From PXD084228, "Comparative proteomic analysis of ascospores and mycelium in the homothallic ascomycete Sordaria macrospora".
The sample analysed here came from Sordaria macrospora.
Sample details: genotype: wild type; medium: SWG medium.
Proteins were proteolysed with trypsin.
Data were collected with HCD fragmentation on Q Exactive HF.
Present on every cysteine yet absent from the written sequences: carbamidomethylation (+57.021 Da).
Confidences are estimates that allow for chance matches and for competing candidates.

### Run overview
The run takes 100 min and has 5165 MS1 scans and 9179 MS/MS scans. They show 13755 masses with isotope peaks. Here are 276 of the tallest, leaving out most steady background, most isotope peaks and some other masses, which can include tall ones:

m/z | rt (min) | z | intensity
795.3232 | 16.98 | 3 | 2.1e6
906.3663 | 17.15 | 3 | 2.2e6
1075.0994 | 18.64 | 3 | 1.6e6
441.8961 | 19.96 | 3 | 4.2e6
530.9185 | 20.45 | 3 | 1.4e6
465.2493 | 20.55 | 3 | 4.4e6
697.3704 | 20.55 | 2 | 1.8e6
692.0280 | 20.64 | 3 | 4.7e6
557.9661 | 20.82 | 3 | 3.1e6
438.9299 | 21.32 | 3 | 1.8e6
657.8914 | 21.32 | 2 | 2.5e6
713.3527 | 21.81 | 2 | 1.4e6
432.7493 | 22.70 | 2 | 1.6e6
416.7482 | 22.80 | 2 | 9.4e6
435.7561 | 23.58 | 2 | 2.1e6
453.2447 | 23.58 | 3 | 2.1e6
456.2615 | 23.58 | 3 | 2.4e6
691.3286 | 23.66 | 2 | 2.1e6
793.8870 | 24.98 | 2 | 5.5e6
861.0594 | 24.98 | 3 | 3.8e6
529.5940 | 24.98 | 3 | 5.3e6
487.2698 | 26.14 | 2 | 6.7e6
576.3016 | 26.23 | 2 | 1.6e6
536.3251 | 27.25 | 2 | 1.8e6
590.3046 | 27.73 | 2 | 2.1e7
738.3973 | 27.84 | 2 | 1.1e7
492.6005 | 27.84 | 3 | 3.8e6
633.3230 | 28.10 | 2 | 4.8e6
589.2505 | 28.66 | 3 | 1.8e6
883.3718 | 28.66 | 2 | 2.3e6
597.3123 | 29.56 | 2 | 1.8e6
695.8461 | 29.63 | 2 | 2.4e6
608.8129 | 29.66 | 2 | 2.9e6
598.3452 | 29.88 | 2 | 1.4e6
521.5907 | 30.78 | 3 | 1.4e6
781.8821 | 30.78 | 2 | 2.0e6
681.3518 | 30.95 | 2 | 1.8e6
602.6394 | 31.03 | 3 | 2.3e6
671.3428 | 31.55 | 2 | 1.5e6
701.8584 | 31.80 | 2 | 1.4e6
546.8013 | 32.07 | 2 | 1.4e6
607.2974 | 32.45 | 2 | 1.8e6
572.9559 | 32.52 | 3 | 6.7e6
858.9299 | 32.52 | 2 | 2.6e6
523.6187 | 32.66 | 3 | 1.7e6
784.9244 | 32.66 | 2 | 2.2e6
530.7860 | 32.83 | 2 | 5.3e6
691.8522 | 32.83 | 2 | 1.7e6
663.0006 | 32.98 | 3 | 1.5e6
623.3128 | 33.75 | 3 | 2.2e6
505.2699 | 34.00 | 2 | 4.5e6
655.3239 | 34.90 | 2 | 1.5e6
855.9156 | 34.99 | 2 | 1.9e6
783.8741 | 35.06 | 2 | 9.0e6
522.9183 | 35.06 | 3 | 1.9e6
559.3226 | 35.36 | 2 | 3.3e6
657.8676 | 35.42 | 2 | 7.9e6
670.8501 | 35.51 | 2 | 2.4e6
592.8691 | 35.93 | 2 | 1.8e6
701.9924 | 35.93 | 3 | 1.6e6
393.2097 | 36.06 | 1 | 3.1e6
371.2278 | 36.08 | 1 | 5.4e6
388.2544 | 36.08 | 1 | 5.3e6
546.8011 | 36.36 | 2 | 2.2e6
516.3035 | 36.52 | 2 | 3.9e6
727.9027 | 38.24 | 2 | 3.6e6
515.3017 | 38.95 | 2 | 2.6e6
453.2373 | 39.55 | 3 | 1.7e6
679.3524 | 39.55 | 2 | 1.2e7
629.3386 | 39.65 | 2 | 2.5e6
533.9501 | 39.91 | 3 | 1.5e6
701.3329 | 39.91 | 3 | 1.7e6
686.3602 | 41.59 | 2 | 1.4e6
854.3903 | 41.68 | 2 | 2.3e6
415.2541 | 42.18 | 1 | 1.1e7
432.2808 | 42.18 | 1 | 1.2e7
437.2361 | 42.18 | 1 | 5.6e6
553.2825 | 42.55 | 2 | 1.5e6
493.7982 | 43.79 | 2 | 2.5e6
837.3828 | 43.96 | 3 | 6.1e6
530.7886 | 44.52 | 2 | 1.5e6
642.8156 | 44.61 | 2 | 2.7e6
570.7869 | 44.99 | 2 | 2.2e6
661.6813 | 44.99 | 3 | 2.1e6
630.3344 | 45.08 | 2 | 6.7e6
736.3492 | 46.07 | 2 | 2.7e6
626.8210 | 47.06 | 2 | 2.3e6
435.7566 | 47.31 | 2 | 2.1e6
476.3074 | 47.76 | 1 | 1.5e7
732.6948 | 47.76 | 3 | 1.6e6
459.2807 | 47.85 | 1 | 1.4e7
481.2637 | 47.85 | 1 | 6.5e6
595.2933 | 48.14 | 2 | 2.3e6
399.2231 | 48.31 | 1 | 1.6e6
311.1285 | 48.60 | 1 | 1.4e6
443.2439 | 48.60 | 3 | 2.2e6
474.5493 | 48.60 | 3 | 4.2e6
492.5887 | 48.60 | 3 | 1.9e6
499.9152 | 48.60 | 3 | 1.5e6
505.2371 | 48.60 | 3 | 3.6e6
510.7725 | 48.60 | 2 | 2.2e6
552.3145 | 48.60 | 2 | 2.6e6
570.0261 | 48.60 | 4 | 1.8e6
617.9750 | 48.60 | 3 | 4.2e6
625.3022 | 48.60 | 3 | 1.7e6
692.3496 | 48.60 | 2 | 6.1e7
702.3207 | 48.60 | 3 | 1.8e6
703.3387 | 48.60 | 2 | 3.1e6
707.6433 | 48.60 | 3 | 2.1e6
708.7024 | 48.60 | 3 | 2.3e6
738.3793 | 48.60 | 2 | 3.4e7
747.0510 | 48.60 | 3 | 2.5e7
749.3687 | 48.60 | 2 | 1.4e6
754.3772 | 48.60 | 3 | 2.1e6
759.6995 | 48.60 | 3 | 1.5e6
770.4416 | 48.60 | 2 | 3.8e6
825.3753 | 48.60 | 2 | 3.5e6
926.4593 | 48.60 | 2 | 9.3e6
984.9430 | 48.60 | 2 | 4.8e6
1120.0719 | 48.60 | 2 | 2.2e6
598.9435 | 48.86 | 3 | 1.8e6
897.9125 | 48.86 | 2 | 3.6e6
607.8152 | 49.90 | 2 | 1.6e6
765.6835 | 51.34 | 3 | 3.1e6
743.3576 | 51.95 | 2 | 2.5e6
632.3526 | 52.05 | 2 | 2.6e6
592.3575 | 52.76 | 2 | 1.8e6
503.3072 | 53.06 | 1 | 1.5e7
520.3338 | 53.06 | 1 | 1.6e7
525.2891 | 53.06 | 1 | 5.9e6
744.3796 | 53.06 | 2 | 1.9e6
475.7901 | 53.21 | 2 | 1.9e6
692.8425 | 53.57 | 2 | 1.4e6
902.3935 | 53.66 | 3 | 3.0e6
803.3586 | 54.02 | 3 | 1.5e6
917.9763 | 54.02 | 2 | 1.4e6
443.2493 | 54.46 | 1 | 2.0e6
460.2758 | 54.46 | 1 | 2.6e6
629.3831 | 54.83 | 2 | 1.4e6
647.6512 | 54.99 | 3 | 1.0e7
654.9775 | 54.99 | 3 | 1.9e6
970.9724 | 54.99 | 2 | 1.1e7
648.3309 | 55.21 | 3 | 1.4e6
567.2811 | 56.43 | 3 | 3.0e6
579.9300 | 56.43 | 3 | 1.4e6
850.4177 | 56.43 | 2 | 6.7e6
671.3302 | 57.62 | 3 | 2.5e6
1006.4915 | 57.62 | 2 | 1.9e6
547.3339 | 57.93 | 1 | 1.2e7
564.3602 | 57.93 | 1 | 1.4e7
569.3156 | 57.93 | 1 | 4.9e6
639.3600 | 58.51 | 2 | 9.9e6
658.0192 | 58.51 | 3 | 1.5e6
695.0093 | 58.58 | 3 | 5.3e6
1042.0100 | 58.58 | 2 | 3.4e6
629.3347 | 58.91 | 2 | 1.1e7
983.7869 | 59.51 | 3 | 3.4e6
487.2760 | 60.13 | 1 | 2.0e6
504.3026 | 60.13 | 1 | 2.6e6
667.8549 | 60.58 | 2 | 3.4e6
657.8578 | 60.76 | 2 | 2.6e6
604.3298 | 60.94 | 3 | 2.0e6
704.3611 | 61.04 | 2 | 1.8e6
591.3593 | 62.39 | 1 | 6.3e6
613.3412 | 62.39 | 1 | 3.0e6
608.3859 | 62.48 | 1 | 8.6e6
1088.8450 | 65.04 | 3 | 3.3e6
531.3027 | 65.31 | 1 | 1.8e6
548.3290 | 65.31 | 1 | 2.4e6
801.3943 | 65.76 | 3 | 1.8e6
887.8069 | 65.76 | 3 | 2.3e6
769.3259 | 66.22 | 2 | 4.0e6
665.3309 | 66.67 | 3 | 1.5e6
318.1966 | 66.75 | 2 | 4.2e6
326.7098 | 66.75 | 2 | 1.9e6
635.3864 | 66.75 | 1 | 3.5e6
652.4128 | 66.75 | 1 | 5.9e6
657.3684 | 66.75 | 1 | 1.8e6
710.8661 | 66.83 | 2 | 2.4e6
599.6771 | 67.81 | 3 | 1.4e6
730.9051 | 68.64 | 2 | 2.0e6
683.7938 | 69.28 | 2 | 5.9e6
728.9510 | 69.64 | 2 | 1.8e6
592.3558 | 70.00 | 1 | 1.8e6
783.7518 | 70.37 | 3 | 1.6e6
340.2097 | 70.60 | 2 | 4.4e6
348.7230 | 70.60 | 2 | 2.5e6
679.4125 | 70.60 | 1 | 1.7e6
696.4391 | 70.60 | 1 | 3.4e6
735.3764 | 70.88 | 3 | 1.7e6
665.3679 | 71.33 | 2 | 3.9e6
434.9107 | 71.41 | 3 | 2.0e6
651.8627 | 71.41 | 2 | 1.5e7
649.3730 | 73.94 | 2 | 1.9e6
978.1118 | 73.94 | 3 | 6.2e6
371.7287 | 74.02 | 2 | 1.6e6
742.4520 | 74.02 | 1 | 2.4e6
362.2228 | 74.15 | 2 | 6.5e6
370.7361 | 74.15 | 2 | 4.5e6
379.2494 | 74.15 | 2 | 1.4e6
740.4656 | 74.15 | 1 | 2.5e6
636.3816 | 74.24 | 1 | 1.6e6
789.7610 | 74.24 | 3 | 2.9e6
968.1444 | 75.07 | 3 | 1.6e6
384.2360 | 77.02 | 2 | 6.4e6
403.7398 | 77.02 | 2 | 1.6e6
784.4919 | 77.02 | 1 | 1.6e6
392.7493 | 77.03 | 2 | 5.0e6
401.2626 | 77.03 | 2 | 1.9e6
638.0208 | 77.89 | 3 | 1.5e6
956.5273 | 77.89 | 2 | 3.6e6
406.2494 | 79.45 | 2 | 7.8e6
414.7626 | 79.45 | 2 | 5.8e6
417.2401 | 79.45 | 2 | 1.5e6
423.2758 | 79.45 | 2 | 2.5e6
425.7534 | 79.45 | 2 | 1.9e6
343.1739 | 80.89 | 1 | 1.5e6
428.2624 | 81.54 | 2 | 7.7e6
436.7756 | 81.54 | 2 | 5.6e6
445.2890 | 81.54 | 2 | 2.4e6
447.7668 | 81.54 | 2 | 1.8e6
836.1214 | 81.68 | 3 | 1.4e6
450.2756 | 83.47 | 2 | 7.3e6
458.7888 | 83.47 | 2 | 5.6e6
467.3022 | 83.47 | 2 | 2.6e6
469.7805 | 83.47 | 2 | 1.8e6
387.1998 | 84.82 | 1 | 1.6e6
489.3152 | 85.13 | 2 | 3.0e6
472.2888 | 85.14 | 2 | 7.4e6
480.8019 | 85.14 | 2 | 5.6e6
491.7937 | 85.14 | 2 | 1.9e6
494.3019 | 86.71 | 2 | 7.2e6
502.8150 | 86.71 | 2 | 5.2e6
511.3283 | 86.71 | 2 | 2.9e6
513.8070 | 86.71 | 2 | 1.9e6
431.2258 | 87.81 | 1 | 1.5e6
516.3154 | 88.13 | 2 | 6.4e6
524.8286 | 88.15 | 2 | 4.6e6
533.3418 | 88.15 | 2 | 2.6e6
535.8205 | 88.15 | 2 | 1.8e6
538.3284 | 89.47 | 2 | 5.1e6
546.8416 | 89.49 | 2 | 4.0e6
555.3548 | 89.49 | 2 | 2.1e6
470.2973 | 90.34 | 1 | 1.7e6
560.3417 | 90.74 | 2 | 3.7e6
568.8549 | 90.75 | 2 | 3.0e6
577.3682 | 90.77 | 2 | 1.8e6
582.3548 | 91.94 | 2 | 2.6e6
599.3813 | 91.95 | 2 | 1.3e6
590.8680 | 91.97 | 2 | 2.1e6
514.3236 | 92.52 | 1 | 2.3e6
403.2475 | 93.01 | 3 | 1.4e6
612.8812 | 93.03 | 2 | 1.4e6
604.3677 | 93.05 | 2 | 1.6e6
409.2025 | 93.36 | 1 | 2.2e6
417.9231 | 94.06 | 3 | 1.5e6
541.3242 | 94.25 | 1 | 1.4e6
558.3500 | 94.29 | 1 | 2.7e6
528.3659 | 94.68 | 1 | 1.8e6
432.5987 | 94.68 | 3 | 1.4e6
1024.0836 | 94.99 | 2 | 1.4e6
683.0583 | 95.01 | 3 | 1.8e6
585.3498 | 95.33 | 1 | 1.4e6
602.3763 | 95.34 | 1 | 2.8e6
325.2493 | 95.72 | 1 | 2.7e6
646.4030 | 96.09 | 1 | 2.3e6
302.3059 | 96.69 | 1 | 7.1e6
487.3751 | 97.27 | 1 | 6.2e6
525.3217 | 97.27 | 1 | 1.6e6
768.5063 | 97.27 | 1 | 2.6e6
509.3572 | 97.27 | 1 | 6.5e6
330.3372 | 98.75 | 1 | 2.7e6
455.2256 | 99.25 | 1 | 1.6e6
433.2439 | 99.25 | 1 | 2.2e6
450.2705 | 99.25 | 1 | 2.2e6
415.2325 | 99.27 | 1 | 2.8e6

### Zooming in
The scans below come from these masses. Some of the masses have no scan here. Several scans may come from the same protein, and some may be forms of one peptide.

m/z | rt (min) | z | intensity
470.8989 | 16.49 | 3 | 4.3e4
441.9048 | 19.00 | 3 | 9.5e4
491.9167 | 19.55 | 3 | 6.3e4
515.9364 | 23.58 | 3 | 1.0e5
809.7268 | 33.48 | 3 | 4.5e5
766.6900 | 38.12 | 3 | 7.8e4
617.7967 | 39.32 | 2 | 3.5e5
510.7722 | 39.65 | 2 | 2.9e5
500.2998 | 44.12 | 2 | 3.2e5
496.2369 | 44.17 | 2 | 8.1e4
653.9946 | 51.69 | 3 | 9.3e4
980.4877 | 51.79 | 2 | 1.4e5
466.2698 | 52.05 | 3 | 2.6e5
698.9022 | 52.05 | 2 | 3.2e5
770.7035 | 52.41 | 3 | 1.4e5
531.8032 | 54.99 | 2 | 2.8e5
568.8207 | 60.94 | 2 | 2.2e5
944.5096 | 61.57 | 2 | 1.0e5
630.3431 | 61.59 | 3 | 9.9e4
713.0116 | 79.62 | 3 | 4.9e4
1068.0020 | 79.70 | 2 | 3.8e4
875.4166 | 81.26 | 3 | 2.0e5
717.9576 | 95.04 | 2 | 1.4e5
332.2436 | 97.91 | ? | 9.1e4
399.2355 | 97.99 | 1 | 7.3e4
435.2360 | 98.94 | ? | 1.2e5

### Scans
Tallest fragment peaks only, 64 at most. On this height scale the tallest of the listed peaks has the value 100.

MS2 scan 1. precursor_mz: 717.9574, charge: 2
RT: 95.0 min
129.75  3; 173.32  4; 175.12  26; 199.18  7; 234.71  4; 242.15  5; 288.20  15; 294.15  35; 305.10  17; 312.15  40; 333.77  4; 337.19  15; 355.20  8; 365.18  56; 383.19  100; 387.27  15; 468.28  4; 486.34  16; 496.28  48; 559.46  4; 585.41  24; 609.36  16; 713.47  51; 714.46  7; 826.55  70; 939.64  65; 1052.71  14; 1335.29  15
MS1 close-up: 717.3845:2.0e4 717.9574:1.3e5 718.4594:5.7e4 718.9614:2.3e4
Peak labels: 175.12 y_1 +R, 288.20 y_2 +L, 387.27 y_3 +V, 486.34 y_4 +V, 585.41 y_5 +V, 713.47 y_6 +Q, 826.55 y_7 +L, 939.64 y_8 +L, 1052.71 y_9 +L, 312.15 b_3 +[Gln->pyro-Glu]-QVT, 383.19 b_4 +A, 496.28 b_5 +L, 609.36 b_6 +L, 294.15 b_3-H2O, 365.18 b_4-H2O, 355.20 a_4, 468.28 a_5, 242.15 internal LQ
Potential peptides:
- [Gln->pyro-Glu]-QVTALLLQVVVLR (confidence 0.99)
Protein: DEAD/DEAH box helicase (SMACR_01134, A0A8S8ZM46)

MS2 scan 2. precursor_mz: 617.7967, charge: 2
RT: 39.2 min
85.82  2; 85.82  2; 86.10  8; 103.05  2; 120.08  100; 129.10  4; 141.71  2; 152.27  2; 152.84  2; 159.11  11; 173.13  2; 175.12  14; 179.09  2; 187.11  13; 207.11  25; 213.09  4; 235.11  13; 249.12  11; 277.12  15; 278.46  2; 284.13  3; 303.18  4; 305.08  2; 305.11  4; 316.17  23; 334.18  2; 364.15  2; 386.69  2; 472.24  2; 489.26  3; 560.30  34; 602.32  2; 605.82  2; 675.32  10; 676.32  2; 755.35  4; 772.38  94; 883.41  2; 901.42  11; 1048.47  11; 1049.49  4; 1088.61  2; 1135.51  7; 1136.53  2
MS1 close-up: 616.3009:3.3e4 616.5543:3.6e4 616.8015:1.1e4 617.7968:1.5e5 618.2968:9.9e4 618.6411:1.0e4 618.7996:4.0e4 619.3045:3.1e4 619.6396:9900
Peak labels: 175.12 y_1 +R, 303.18 y_2 +Q, 489.26 y_3 +W, 560.30 y_4 +A, 675.32 y_5 +D, 772.38 y_6 +P, 386.69 y_6++, 901.42 y_7 +E, 1048.47 y_8 +F, 1135.51 y_9 +S, 187.11 b_2 +VS, 334.18 b_3 +F, 472.24 y_3-NH3, 755.35 y_6-NH3, 883.41 y_7-H2O, 316.17 b_3-H2O, 159.11 a_2, 207.11 internal SF-CO, 213.09 internal PD, 235.11 internal SF, 249.12 internal FE-CO, 277.12 internal FE, 284.13 internal PDA, 364.15 internal SFE, 120.08 immonium F
Potential peptides:
- VSFEPDAWQR (confidence 0.99)
Protein: DEAD/DEAH box helicase (SMACR_01134, A0A8S8ZM46)

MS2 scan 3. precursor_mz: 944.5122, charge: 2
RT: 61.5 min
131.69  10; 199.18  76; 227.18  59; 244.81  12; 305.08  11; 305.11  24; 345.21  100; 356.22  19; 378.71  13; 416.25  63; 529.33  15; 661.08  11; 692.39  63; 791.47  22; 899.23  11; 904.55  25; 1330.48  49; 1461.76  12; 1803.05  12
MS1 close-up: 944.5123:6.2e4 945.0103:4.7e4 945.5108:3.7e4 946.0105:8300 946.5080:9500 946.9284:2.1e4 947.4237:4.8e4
Peak labels: 345.21 y_3 +PTK, 416.25 y_4 +A, 529.33 y_5 +I, 692.39 y_6 +Y, 791.47 y_7 +V, 904.55 y_8 +L, 1461.76 y_13, 227.18 b_2 +IL, 356.22 b_3 +E, 199.18 a_2
Potential peptides:
- ILEANNDDVLVYIAPTK (confidence 0.99)
Protein: DEAD/DEAH box helicase (SMACR_01134, A0A8S8ZM46)

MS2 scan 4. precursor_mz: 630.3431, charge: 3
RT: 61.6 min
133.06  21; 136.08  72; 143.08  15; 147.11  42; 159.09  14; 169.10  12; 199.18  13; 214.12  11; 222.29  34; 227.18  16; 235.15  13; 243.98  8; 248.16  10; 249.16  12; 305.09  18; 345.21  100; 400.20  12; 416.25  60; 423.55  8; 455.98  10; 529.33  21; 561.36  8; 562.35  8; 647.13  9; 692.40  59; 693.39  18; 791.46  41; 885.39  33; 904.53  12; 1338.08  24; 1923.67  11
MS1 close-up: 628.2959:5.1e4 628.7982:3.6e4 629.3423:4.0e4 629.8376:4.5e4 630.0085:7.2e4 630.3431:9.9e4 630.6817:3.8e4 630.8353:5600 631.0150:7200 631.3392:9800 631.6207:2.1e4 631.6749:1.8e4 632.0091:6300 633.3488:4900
Peak labels: 147.11 y_1 +K, 248.16 y_2 +T, 345.21 y_3 +P, 416.25 y_4 +A, 529.33 y_5 +I, 692.40 y_6 +Y, 791.46 y_7 +V, 227.18 b_2 +IL, 885.39 b_8, 199.18 a_2, 169.10 internal AP, 136.08 immonium Y
Potential peptides:
- ILEANNDDVLVYIAPTK selected as M+1 (confidence 0.99)
Protein: DEAD/DEAH box helicase (SMACR_01134, A0A8S8ZM46)

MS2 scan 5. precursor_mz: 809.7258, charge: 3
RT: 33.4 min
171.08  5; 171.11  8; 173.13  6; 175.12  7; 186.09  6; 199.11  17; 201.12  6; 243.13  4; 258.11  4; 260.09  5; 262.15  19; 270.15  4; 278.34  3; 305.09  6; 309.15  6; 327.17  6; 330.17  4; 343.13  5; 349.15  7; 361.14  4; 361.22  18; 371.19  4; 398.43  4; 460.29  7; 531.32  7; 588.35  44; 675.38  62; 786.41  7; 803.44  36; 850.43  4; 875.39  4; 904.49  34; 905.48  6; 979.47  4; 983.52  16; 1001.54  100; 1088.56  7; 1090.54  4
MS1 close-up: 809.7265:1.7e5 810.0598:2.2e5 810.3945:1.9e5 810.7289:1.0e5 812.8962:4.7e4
Peak labels: 175.12 y_1 +R, 262.15 y_2 +S, 361.22 y_3 +V, 460.29 y_4 +V, 531.32 y_5 +A, 588.35 y_6 +G, 675.38 y_7 +S, 803.44 y_8 +Q, 904.49 y_9 +T, 1001.54 y_10 +P, 1088.56 y_11 +S, 201.12 b_2 +LS, 850.43 b_8, 979.47 b_9 +E, 786.41 y_8-NH3, 983.52 y_10-H2O, 270.15 b_3-H2O, 371.19 b_4-H2O, 173.13 a_2, 171.11 internal AV, 186.09 internal GQ, 199.11 internal PT, 243.13 internal LE, 260.09 internal SGD, 309.15 internal PTQ-H2O, 327.17 internal PTQ, 330.17 internal LES, 349.15 internal YGQ, 361.14 internal SGDT
Potential peptides:
- LSSTYGQLESGDTSPTQSGAVVSR (confidence 0.99)
Protein: DEAD/DEAH box helicase (SMACR_01134, A0A8S8ZM46)

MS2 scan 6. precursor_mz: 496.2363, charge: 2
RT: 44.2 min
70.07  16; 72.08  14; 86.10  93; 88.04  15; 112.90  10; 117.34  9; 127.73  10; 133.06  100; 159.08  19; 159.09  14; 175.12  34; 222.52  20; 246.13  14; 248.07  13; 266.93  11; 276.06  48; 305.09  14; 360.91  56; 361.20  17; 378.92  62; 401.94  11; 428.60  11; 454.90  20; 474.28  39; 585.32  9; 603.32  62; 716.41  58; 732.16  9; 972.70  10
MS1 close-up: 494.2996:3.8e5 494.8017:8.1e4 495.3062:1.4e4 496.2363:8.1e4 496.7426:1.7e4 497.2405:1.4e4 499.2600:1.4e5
Peak labels: 175.12 y_1 +R, 361.20 y_2 +W, 474.28 y_3 +L, 603.32 y_4 +E, 716.41 y_5 +I, 276.06 b_2 +DC, 88.04 a_1, 248.07 a_2, 86.10 immonium L/I, 159.09 immonium W
Potential peptides:
- DCIELWR (confidence 0.99)
Protein: DEAD/DEAH box helicase (SMACR_01134, A0A8S8ZM46)

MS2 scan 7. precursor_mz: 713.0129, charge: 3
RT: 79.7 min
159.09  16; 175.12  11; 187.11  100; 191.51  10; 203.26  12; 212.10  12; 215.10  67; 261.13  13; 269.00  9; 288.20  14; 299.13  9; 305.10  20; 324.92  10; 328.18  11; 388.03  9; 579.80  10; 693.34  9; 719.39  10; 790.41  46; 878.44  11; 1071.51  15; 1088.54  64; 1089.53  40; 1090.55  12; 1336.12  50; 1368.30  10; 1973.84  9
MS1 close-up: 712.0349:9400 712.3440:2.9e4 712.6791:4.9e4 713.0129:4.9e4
Peak labels: 175.12 y_1 +R, 288.20 y_2 +L, 693.34 y_5 +FEE, 790.41 y_6 +P, 1088.54 y_9 +PNS, 215.10 b_2 +DV, 328.18 b_3 +L, 1071.51 y_9-NH3, 187.11 a_2, 212.10 internal PN, 261.13 internal M[Oxidation]L, 159.09 immonium W
Potential peptides:
- DVLASWM[Oxidation]LDPNSPFEELR selected as M+2 (confidence 0.90)
Protein: DEAD/DEAH box helicase (SMACR_01134, A0A8S8ZM46)

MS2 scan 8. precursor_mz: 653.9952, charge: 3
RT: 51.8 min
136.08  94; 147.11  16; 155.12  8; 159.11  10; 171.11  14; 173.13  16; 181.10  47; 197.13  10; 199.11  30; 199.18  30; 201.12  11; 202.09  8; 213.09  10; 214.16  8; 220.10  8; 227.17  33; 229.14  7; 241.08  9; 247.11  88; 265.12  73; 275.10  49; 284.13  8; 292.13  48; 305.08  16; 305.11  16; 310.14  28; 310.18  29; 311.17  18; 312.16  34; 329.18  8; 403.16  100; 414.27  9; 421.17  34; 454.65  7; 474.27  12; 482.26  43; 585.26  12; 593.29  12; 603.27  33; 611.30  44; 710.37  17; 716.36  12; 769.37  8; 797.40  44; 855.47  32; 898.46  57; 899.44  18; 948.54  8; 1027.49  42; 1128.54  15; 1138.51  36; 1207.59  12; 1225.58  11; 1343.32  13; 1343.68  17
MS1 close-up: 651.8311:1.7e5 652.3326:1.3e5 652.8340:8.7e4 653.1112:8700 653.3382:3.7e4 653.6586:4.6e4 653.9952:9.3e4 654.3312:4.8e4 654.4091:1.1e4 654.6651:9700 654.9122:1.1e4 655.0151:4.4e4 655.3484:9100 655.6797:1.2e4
Peak labels: 147.11 y_1 +K, 310.18 y_2 +Y, 482.26 y_4 +TA, 611.30 y_5 +E, 710.37 y_6 +V, 797.40 y_7 +S, 898.46 y_8 +T, 1027.49 y_9 +E, 1128.54 y_10 +T, 1225.58 y_11 +P, 421.17 b_3 +EYQ, 593.29 y_5-H2O, 1207.59 y_11-H2O, 275.10 b_2-H2O, 403.16 b_3-H2O, 603.27 b_5-H2O, 716.36 b_6-H2O, 265.12 a_2, 171.11 internal PT-CO, 173.13 internal LS-CO, 181.10 internal PT-H2O, 199.11 internal PT, 201.12 internal LS, 292.13 internal YQ, 311.17 internal QLS-H2O, 329.18 internal QLS, 136.08 immonium Y
Potential peptides:
- EYQLSIPTETSVETAYK selected as M+1 (confidence 0.99)
Protein: DEAD/DEAH box helicase (SMACR_01134, A0A8S8ZM46)

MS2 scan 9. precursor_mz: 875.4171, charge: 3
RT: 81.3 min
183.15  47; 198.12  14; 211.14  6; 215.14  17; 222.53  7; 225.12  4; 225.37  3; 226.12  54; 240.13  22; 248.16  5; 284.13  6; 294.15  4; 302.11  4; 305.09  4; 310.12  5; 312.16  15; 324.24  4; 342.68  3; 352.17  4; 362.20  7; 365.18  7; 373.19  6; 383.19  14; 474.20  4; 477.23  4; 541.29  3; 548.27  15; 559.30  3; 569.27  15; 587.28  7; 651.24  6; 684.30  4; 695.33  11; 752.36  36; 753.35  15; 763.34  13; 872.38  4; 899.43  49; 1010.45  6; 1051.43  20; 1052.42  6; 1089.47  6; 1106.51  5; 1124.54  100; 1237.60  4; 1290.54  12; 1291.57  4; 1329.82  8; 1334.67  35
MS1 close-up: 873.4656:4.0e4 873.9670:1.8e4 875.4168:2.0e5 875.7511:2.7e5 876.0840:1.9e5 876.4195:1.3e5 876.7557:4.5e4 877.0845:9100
Peak labels: 248.16 y_2 +TK, 362.20 y_3 +N, 477.23 y_4 +D, 548.27 y_5 +A, 695.33 y_6 +F, 752.36 y_7 +G, 899.43 y_8 +F, 1124.54 y_10 +PQ, 1237.60 y_11 +L, 1334.67 y_12 +P, 587.28 b_5, 1051.43 b_9, 1290.54 b_12 +PAA, 1010.45 y_9-NH3, 1106.51 y_10-H2O, 225.12 b_2-H2O, 312.16 b_3-H2O, 383.19 b_4-H2O, 569.27 b_5-H2O, 684.30 b_6-H2O, 215.14 a_2, 183.15 internal PL-CO, 198.12 internal PQ-CO, 211.14 internal PL, 226.12 internal PQ, 240.13 internal PAA, 284.13 internal DPA, 302.11 internal WD, 352.17 internal FGF
Potential peptides:
- ELSAWDSFDPAAPLPQFGFADNTK (confidence 0.99)
Protein: DEAD/DEAH box helicase (SMACR_01134, A0A8S8ZM46)

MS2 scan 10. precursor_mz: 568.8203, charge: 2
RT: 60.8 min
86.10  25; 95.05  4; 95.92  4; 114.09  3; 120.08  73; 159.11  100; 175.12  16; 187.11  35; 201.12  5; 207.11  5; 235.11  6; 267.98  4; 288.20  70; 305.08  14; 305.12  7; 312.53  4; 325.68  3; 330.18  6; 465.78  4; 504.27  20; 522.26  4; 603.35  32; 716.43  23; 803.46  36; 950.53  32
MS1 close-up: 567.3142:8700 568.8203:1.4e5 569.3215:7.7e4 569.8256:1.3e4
Peak labels: 175.12 y_1 +R, 288.20 y_2 +L, 504.27 y_4 +TD, 603.35 y_5 +V, 716.43 y_6 +L, 803.46 y_7 +S, 950.53 y_8 +F, 187.11 b_2 +SV, 159.11 a_2, 201.12 internal SL, 207.11 internal FS-CO, 235.11 internal FS, 86.10 immonium L/I, 120.08 immonium F
Potential peptides:
- SVFSLVTDLR (confidence 0.99)
Protein: DEAD/DEAH box helicase (SMACR_01134, A0A8S8ZM46)

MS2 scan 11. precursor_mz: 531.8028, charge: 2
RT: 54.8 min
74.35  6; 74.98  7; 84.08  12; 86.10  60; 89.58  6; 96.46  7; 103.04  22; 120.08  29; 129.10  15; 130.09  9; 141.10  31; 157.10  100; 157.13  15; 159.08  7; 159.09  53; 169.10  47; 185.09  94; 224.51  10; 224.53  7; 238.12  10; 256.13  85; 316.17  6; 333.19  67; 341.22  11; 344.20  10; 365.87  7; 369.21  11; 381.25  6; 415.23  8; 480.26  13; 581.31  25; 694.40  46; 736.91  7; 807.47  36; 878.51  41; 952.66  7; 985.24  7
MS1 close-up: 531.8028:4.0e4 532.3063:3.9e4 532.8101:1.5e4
Peak labels: 333.19 y_2 +WK, 480.26 y_3 +F, 581.31 y_4 +T, 694.40 y_5 +I, 807.47 y_6 +I, 878.51 y_7 +A, 185.09 b_2 +SP, 256.13 b_3 +A, 369.21 b_4 +I, 129.10 y_1-H2O, 130.09 y_1-NH3, 316.17 y_2-NH3, 238.12 b_3-H2O, 157.10 a_2, 341.22 a_4, 141.10 internal PA-CO, 169.10 internal PA, 84.08 immonium K-NH3, 86.10 immonium L/I, 120.08 immonium F, 159.09 immonium W
Potential peptides:
- SPAIITFWK (confidence 0.99)
Protein: DEAD/DEAH box helicase (SMACR_01134, A0A8S8ZM46)

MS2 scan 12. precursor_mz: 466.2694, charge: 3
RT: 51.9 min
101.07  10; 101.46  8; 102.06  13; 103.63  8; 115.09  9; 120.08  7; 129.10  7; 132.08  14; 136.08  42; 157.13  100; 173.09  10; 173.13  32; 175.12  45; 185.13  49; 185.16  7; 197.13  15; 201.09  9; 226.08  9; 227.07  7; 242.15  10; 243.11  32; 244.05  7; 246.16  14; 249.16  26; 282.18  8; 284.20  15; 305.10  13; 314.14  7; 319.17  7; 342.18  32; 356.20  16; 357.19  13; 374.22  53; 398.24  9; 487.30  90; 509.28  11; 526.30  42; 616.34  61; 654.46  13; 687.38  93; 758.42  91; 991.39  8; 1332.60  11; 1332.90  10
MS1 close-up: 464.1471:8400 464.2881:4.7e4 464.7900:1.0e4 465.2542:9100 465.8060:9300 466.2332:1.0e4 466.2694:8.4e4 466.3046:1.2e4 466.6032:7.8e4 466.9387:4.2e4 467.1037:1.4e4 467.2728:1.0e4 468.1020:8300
Peak labels: 175.12 y_1 +R, 246.16 y_2 +A, 374.22 y_3 +Q, 487.30 y_4 +I, 616.34 y_5 +E, 687.38 y_6 +A, 758.42 y_7 +A, 185.13 b_2 +AL, 284.20 b_3 +V, 398.24 b_4 +N, 526.30 b_5 +Q, 357.19 y_3-NH3, 509.28 b_5-NH3, 157.13 a_2, 173.09 internal AE-CO, 201.09 internal AE, 242.15 internal QI, 243.11 internal NQ, 342.18 internal VNQ, 101.07 immonium Q, 102.06 immonium E
Potential peptides:
- ALVNQIAAEIQAR (confidence 0.99)
Protein: DEAD/DEAH box helicase (SMACR_01134, A0A8S8ZM46)

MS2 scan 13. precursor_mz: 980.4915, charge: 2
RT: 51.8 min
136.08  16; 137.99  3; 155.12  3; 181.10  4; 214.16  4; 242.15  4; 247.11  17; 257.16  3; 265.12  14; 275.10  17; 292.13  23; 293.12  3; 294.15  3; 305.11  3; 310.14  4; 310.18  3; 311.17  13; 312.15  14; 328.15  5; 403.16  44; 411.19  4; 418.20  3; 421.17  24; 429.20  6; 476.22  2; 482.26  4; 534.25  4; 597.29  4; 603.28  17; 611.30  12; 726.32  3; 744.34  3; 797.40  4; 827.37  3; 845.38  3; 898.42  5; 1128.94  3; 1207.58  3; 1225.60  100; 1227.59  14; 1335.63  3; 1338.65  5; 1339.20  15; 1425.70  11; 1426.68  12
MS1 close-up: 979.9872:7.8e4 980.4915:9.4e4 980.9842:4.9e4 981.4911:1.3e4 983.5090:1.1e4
Peak labels: 310.18 y_2 +YK, 482.26 y_4 +TA, 611.30 y_5 +E, 797.40 y_7 +SV, 1225.60 y_11, 1425.70 y_13 +SI, 293.12 b_2 +EY, 421.17 b_3 +Q, 534.25 b_4 +L, 1207.58 y_11-H2O, 275.10 b_2-H2O, 403.16 b_3-H2O, 603.28 b_5-H2O, 265.12 a_2, 214.16 internal QL-CO, 242.15 internal QL, 292.13 internal YQ, 310.14 internal PTE-H2O, 328.15 internal PTE, 429.20 internal PTET, 136.08 immonium Y
Potential peptides:
- EYQLSIPTETSVETAYK selected as M+1 (confidence 0.99)
Protein: DEAD/DEAH box helicase (SMACR_01134, A0A8S8ZM46)

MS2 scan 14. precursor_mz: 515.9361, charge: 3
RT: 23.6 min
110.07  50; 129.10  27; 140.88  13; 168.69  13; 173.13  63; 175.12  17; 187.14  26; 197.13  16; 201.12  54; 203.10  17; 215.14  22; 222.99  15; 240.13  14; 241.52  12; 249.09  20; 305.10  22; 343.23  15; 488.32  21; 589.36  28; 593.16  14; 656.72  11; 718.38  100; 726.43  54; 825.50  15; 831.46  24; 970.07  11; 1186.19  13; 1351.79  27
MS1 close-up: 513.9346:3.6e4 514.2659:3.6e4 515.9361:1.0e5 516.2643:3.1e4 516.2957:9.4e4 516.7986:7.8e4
Peak labels: 175.12 y_1 +R, 488.32 y_4 +LVT, 589.36 y_5 +T, 726.43 y_6 +H, 825.50 y_7 +V, 215.14 b_2 +LT, 197.13 b_2-H2O, 187.14 a_2, 110.07 immonium H
Potential peptides:
- LTM[Oxidation]TEEVHTLVTR (confidence 0.99)
Protein: DEAD/DEAH box helicase (SMACR_01134, A0A8S8ZM46)

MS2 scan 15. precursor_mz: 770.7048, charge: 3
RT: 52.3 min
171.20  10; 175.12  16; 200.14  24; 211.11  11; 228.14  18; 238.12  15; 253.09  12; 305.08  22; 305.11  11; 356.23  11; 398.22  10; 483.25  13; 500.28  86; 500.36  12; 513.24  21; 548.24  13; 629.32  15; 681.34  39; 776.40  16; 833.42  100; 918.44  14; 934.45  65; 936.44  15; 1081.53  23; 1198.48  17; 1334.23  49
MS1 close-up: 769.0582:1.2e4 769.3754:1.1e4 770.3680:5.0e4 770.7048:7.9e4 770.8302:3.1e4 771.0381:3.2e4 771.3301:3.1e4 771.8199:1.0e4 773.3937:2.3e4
Peak labels: 175.12 y_1 +R, 500.28 y_4 +PVE, 629.32 y_5 +E, 776.40 y_6 +F, 833.42 y_7 +G, 934.45 y_8 +T, 1081.53 y_9 +F, 398.22 b_3 +FIH, 513.24 b_4 +D, 681.34 b_6 +PA, 936.44 b_9 +PGT, 483.25 y_4-NH3, 918.44 b_9-H2O, 253.09 internal HD, 548.24 internal PGTYE
Potential peptides:
- FIHDPAPGTYEFTGFEPVER selected as M+1 (confidence 0.99)
Protein: DEAD/DEAH box helicase (SMACR_01134, A0A8S8ZM46)

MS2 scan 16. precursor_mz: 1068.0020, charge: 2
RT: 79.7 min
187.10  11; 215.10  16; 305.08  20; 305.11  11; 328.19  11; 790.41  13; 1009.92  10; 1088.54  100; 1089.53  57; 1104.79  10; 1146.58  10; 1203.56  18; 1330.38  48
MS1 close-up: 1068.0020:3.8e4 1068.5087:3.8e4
Peak labels: 790.41 y_6, 1088.54 y_9 +PNS, 1203.56 y_10 +D, 215.10 b_2 +DV, 328.19 b_3 +L
Potential peptides:
- DVLASWM[Oxidation]LDPNSPFEELR (confidence 0.90)
Protein: DEAD/DEAH box helicase (SMACR_01134, A0A8S8ZM46)

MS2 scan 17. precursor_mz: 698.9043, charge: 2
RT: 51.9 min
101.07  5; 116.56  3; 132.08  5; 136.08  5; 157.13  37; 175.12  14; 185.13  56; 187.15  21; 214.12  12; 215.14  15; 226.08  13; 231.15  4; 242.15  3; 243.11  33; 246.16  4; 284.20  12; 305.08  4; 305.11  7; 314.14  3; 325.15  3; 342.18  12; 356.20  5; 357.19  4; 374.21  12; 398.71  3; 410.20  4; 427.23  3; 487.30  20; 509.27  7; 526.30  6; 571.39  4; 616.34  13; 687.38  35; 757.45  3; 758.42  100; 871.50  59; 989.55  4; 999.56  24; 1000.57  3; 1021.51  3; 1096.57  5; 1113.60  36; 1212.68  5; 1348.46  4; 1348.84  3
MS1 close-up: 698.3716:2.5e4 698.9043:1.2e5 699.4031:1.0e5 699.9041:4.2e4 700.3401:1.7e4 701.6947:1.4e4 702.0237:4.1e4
Same neutral mass as scan 12, in a different charge state and at about the same time. Shared peaks include scan 12's b_5, y_1, y_2, y_3, y_4, y_5, y_6 and y_7.
Peak labels: 175.12 y_1 +R, 246.16 y_2 +A, 374.21 y_3 +Q, 487.30 y_4 +I, 616.34 y_5 +E, 687.38 y_6 +A, 758.42 y_7 +A, 871.50 y_8 +I, 999.56 y_9 +Q, 1113.60 y_10 +N, 185.13 b_2 +AL, 284.20 b_3 +V, 526.30 b_5 +NQ, 357.19 y_3-NH3, 1096.57 y_10-NH3, 509.27 b_5-NH3, 157.13 a_2, 214.12 internal VN, 242.15 internal QI, 243.11 internal NQ, 342.18 internal VNQ, 427.23 internal NQIA, 101.07 immonium Q
Potential peptides:
- ALVNQIAAEIQAR (confidence 0.99)
Protein: DEAD/DEAH box helicase (SMACR_01134, A0A8S8ZM46)

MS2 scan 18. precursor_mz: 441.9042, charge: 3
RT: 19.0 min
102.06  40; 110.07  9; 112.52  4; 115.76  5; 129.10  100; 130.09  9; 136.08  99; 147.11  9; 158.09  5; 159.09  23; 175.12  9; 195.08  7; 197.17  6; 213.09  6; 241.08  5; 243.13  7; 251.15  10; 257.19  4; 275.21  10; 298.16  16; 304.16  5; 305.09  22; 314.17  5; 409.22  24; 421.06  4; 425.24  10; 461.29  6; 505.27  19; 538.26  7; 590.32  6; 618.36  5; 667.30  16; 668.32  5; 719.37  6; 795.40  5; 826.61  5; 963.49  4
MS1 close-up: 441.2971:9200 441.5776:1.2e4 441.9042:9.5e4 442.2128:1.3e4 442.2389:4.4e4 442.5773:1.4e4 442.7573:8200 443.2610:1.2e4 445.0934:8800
Peak labels: 147.11 y_1 +K, 275.21 y_2 +K, 461.29 y_3 +W, 590.32 y_4 +E, 719.37 y_5 +E, 129.10 y_1-H2O, 130.09 y_1-NH3, 257.19 y_2-H2O, 425.24 b_4-NH3, 314.17 internal LEA, 102.06 immonium E, 136.08 immonium Y, 159.09 immonium W
Potential peptides:
- KLEAYEEWKK (confidence 0.99)
Protein: DEAD/DEAH box helicase (SMACR_01134, A0A8S8ZM46)

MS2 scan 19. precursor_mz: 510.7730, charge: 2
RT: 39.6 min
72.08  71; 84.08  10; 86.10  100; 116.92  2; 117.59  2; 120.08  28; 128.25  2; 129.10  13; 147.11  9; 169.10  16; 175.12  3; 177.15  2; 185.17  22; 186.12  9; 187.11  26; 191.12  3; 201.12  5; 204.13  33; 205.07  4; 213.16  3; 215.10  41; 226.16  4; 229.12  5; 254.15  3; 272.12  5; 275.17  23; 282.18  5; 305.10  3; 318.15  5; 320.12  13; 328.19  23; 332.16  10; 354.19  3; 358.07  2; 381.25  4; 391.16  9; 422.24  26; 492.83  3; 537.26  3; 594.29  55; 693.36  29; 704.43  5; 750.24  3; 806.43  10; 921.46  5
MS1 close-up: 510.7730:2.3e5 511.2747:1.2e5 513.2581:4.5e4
Peak labels: 147.11 y_1 +K, 204.13 y_2 +G, 275.17 y_3 +A, 422.24 y_4 +F, 537.26 y_5 +D, 594.29 y_6 +G, 693.36 y_7 +V, 806.43 y_8 +L, 921.46 y_9 +D, 215.10 b_2 +VD, 328.19 b_3 +L, 129.10 y_1-H2O, 186.12 y_2-H2O, 187.11 a_2, 185.17 internal LV-CO, 201.12 internal DL-CO, 213.16 internal LV, 229.12 internal DL, 272.12 internal VGD, 320.12 internal GDF, 391.16 internal GDFA, 72.08 immonium V, 84.08 immonium K-NH3, 86.10 immonium L/I, 120.08 immonium F
Potential peptides:
- VDLVGDFAGK (confidence 0.99)
Protein: DEAD/DEAH box helicase (SMACR_01134, A0A8S8ZM46)

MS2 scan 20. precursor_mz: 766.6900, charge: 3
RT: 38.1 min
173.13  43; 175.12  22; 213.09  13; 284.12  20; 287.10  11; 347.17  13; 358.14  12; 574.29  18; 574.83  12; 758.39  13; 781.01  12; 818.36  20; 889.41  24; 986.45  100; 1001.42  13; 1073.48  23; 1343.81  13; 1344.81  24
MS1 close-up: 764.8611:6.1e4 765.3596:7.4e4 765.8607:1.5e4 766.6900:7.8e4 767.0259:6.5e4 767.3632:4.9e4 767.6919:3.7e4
Peak labels: 175.12 y_1 +R, 347.17 y_3 +GD, 574.29 y_5 +NI, 818.36 y_7 +ED, 889.41 y_8 +A, 986.45 y_9 +P, 1073.48 y_10 +S, 173.13 a_2, 213.09 internal PD, 284.12 internal PDA, 287.10 internal NGD
Potential peptides:
- SLNGDALSPSPDASPAEDNIGDR (confidence 0.90)
Protein: DEAD/DEAH box helicase (SMACR_01134, A0A8S8ZM46)

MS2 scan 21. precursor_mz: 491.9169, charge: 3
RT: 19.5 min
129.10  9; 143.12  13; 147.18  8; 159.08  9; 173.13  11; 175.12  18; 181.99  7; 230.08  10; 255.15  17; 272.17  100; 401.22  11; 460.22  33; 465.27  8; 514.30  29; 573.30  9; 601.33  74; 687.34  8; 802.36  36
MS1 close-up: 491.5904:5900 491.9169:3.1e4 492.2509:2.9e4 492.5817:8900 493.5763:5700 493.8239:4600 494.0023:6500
Peak labels: 175.12 y_1 +R, 272.17 y_2 +P, 401.22 y_3 +E, 514.30 y_4 +L, 601.33 y_5 +S, 460.22 b_4, 573.30 b_5 +L, 687.34 b_6 +N, 802.36 b_7 +D, 255.15 y_2-NH3, 159.08 internal AS, 230.08 internal ND
Potential peptides:
- SRDTLNDASLEPR (confidence 0.99)
Protein: DEAD/DEAH box helicase (SMACR_01134, A0A8S8ZM46)

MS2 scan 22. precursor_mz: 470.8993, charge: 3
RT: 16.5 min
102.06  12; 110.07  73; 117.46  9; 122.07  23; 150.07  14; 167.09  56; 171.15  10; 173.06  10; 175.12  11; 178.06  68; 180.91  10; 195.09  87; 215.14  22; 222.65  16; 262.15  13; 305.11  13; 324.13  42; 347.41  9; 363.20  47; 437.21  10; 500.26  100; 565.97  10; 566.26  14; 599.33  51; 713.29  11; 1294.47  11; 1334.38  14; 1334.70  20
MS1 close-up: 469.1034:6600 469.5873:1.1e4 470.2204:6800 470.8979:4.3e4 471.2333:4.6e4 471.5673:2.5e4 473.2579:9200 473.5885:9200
Peak labels: 175.12 y_1 +R, 262.15 y_2 +S, 363.20 y_3 +T, 500.26 y_4 +H, 599.33 y_5 +V, 195.09 b_2 +GH, 324.13 b_3 +E, 437.21 b_4 +L, 566.26 b_5 +E, 713.29 b_6 +M[Oxidation], 167.09 a_2, 102.06 immonium E, 110.07 immonium H
Potential peptides:
- GHELEM[Oxidation]VVHTSR (confidence 0.99)
Protein: DEAD/DEAH box helicase (SMACR_01134, A0A8S8ZM46)

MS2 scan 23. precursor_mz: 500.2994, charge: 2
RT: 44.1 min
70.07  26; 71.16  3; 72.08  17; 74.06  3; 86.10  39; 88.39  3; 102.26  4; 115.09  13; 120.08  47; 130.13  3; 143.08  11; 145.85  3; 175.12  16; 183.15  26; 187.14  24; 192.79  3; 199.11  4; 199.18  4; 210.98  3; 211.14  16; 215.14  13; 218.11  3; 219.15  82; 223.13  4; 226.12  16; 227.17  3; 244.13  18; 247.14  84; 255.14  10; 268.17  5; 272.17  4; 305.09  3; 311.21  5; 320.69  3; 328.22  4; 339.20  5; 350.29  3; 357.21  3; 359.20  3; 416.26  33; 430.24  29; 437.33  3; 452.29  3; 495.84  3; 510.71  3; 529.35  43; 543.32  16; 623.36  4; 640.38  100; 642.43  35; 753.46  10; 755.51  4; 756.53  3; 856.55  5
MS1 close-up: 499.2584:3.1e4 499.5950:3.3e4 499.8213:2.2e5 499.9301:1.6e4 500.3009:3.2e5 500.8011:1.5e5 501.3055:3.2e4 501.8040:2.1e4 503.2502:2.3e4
Peak labels: 175.12 y_1 +R, 272.17 y_2 +P, 359.20 y_3 +S, 430.24 y_4 +A, 543.32 y_5 +I, 640.38 y_6 +P, 320.69 y_6++, 753.46 y_7 +L, 247.14 b_2 +VF, 255.14 y_2-NH3, 623.36 y_6-NH3, 219.15 a_2, 183.15 internal LP-CO, 211.14 internal LP, 70.07 immonium P, 72.08 immonium V, 86.10 immonium L/I, 120.08 immonium F
Potential peptides:
- VFLPIASPR (confidence 0.90)
Protein: DEAD/DEAH box helicase (SMACR_01134, A0A8S8ZM46)

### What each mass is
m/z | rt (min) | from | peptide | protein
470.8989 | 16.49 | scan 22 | GHELEM[Oxidation]VVHTSR | DEAD/DEAH box helicase (A0A8S8ZM46)
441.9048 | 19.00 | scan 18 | KLEAYEEWKK | DEAD/DEAH box helicase (A0A8S8ZM46)
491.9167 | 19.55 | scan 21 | SRDTLNDASLEPR | DEAD/DEAH box helicase (A0A8S8ZM46)
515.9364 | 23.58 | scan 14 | LTM[Oxidation]TEEVHTLVTR | DEAD/DEAH box helicase (A0A8S8ZM46)
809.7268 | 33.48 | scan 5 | LSSTYGQLESGDTSPTQSGAVVSR | DEAD/DEAH box helicase (A0A8S8ZM46)
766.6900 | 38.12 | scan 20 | SLNGDALSPSPDASPAEDNIGDR | DEAD/DEAH box helicase (A0A8S8ZM46)
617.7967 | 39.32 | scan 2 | VSFEPDAWQR | DEAD/DEAH box helicase (A0A8S8ZM46)
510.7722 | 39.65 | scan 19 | VDLVGDFAGK | DEAD/DEAH box helicase (A0A8S8ZM46)
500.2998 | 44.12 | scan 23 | VFLPIASPR | DEAD/DEAH box helicase (A0A8S8ZM46)
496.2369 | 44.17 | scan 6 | DCIELWR | DEAD/DEAH box helicase (A0A8S8ZM46)
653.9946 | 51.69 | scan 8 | EYQLSIPTETSVETAYK selected as M+1 | DEAD/DEAH box helicase (A0A8S8ZM46)
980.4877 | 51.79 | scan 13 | EYQLSIPTETSVETAYK selected as M+1 | DEAD/DEAH box helicase (A0A8S8ZM46)
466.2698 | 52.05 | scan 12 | ALVNQIAAEIQAR | DEAD/DEAH box helicase (A0A8S8ZM46)
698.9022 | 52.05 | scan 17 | ALVNQIAAEIQAR | DEAD/DEAH box helicase (A0A8S8ZM46)
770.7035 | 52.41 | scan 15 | FIHDPAPGTYEFTGFEPVER selected as M+1 | DEAD/DEAH box helicase (A0A8S8ZM46)
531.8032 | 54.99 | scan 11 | SPAIITFWK | DEAD/DEAH box helicase (A0A8S8ZM46)
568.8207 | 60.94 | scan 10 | SVFSLVTDLR | DEAD/DEAH box helicase (A0A8S8ZM46)
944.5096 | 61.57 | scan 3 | ILEANNDDVLVYIAPTK | DEAD/DEAH box helicase (A0A8S8ZM46)
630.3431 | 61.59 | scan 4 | ILEANNDDVLVYIAPTK selected as M+1 | DEAD/DEAH box helicase (A0A8S8ZM46)
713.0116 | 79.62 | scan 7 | DVLASWM[Oxidation]LDPNSPFEELR selected as M+2 | DEAD/DEAH box helicase (A0A8S8ZM46)
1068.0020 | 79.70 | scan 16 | DVLASWM[Oxidation]LDPNSPFEELR | DEAD/DEAH box helicase (A0A8S8ZM46)
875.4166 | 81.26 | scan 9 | ELSAWDSFDPAAPLPQFGFADNTK | DEAD/DEAH box helicase (A0A8S8ZM46)
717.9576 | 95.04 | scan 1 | [Gln->pyro-Glu]-QVTALLLQVVVLR | DEAD/DEAH box helicase (A0A8S8ZM46)
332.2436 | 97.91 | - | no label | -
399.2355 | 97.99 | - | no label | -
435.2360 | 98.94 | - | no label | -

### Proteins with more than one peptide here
- Scans 1, 2, 3, 4, 5, 6, 7, 8, 9, 10, 11, 12, 13, 14, 15, 16, 17, 18, 19, 20, 21, 22 and 23: 19 peptides of DEAD/DEAH box helicase (SMACR_01134, A0A8S8ZM46). These scans cover residues 33-42, 99-115, 208-216, 221-243, 282-294, 567-575, 652-664, 729-738, 771-800, 914-925, 932-951, 980-999, 1039-1056, 1067-1090, 1092-1101, 1146-1155 and 1196-1219 of its 1798 residues.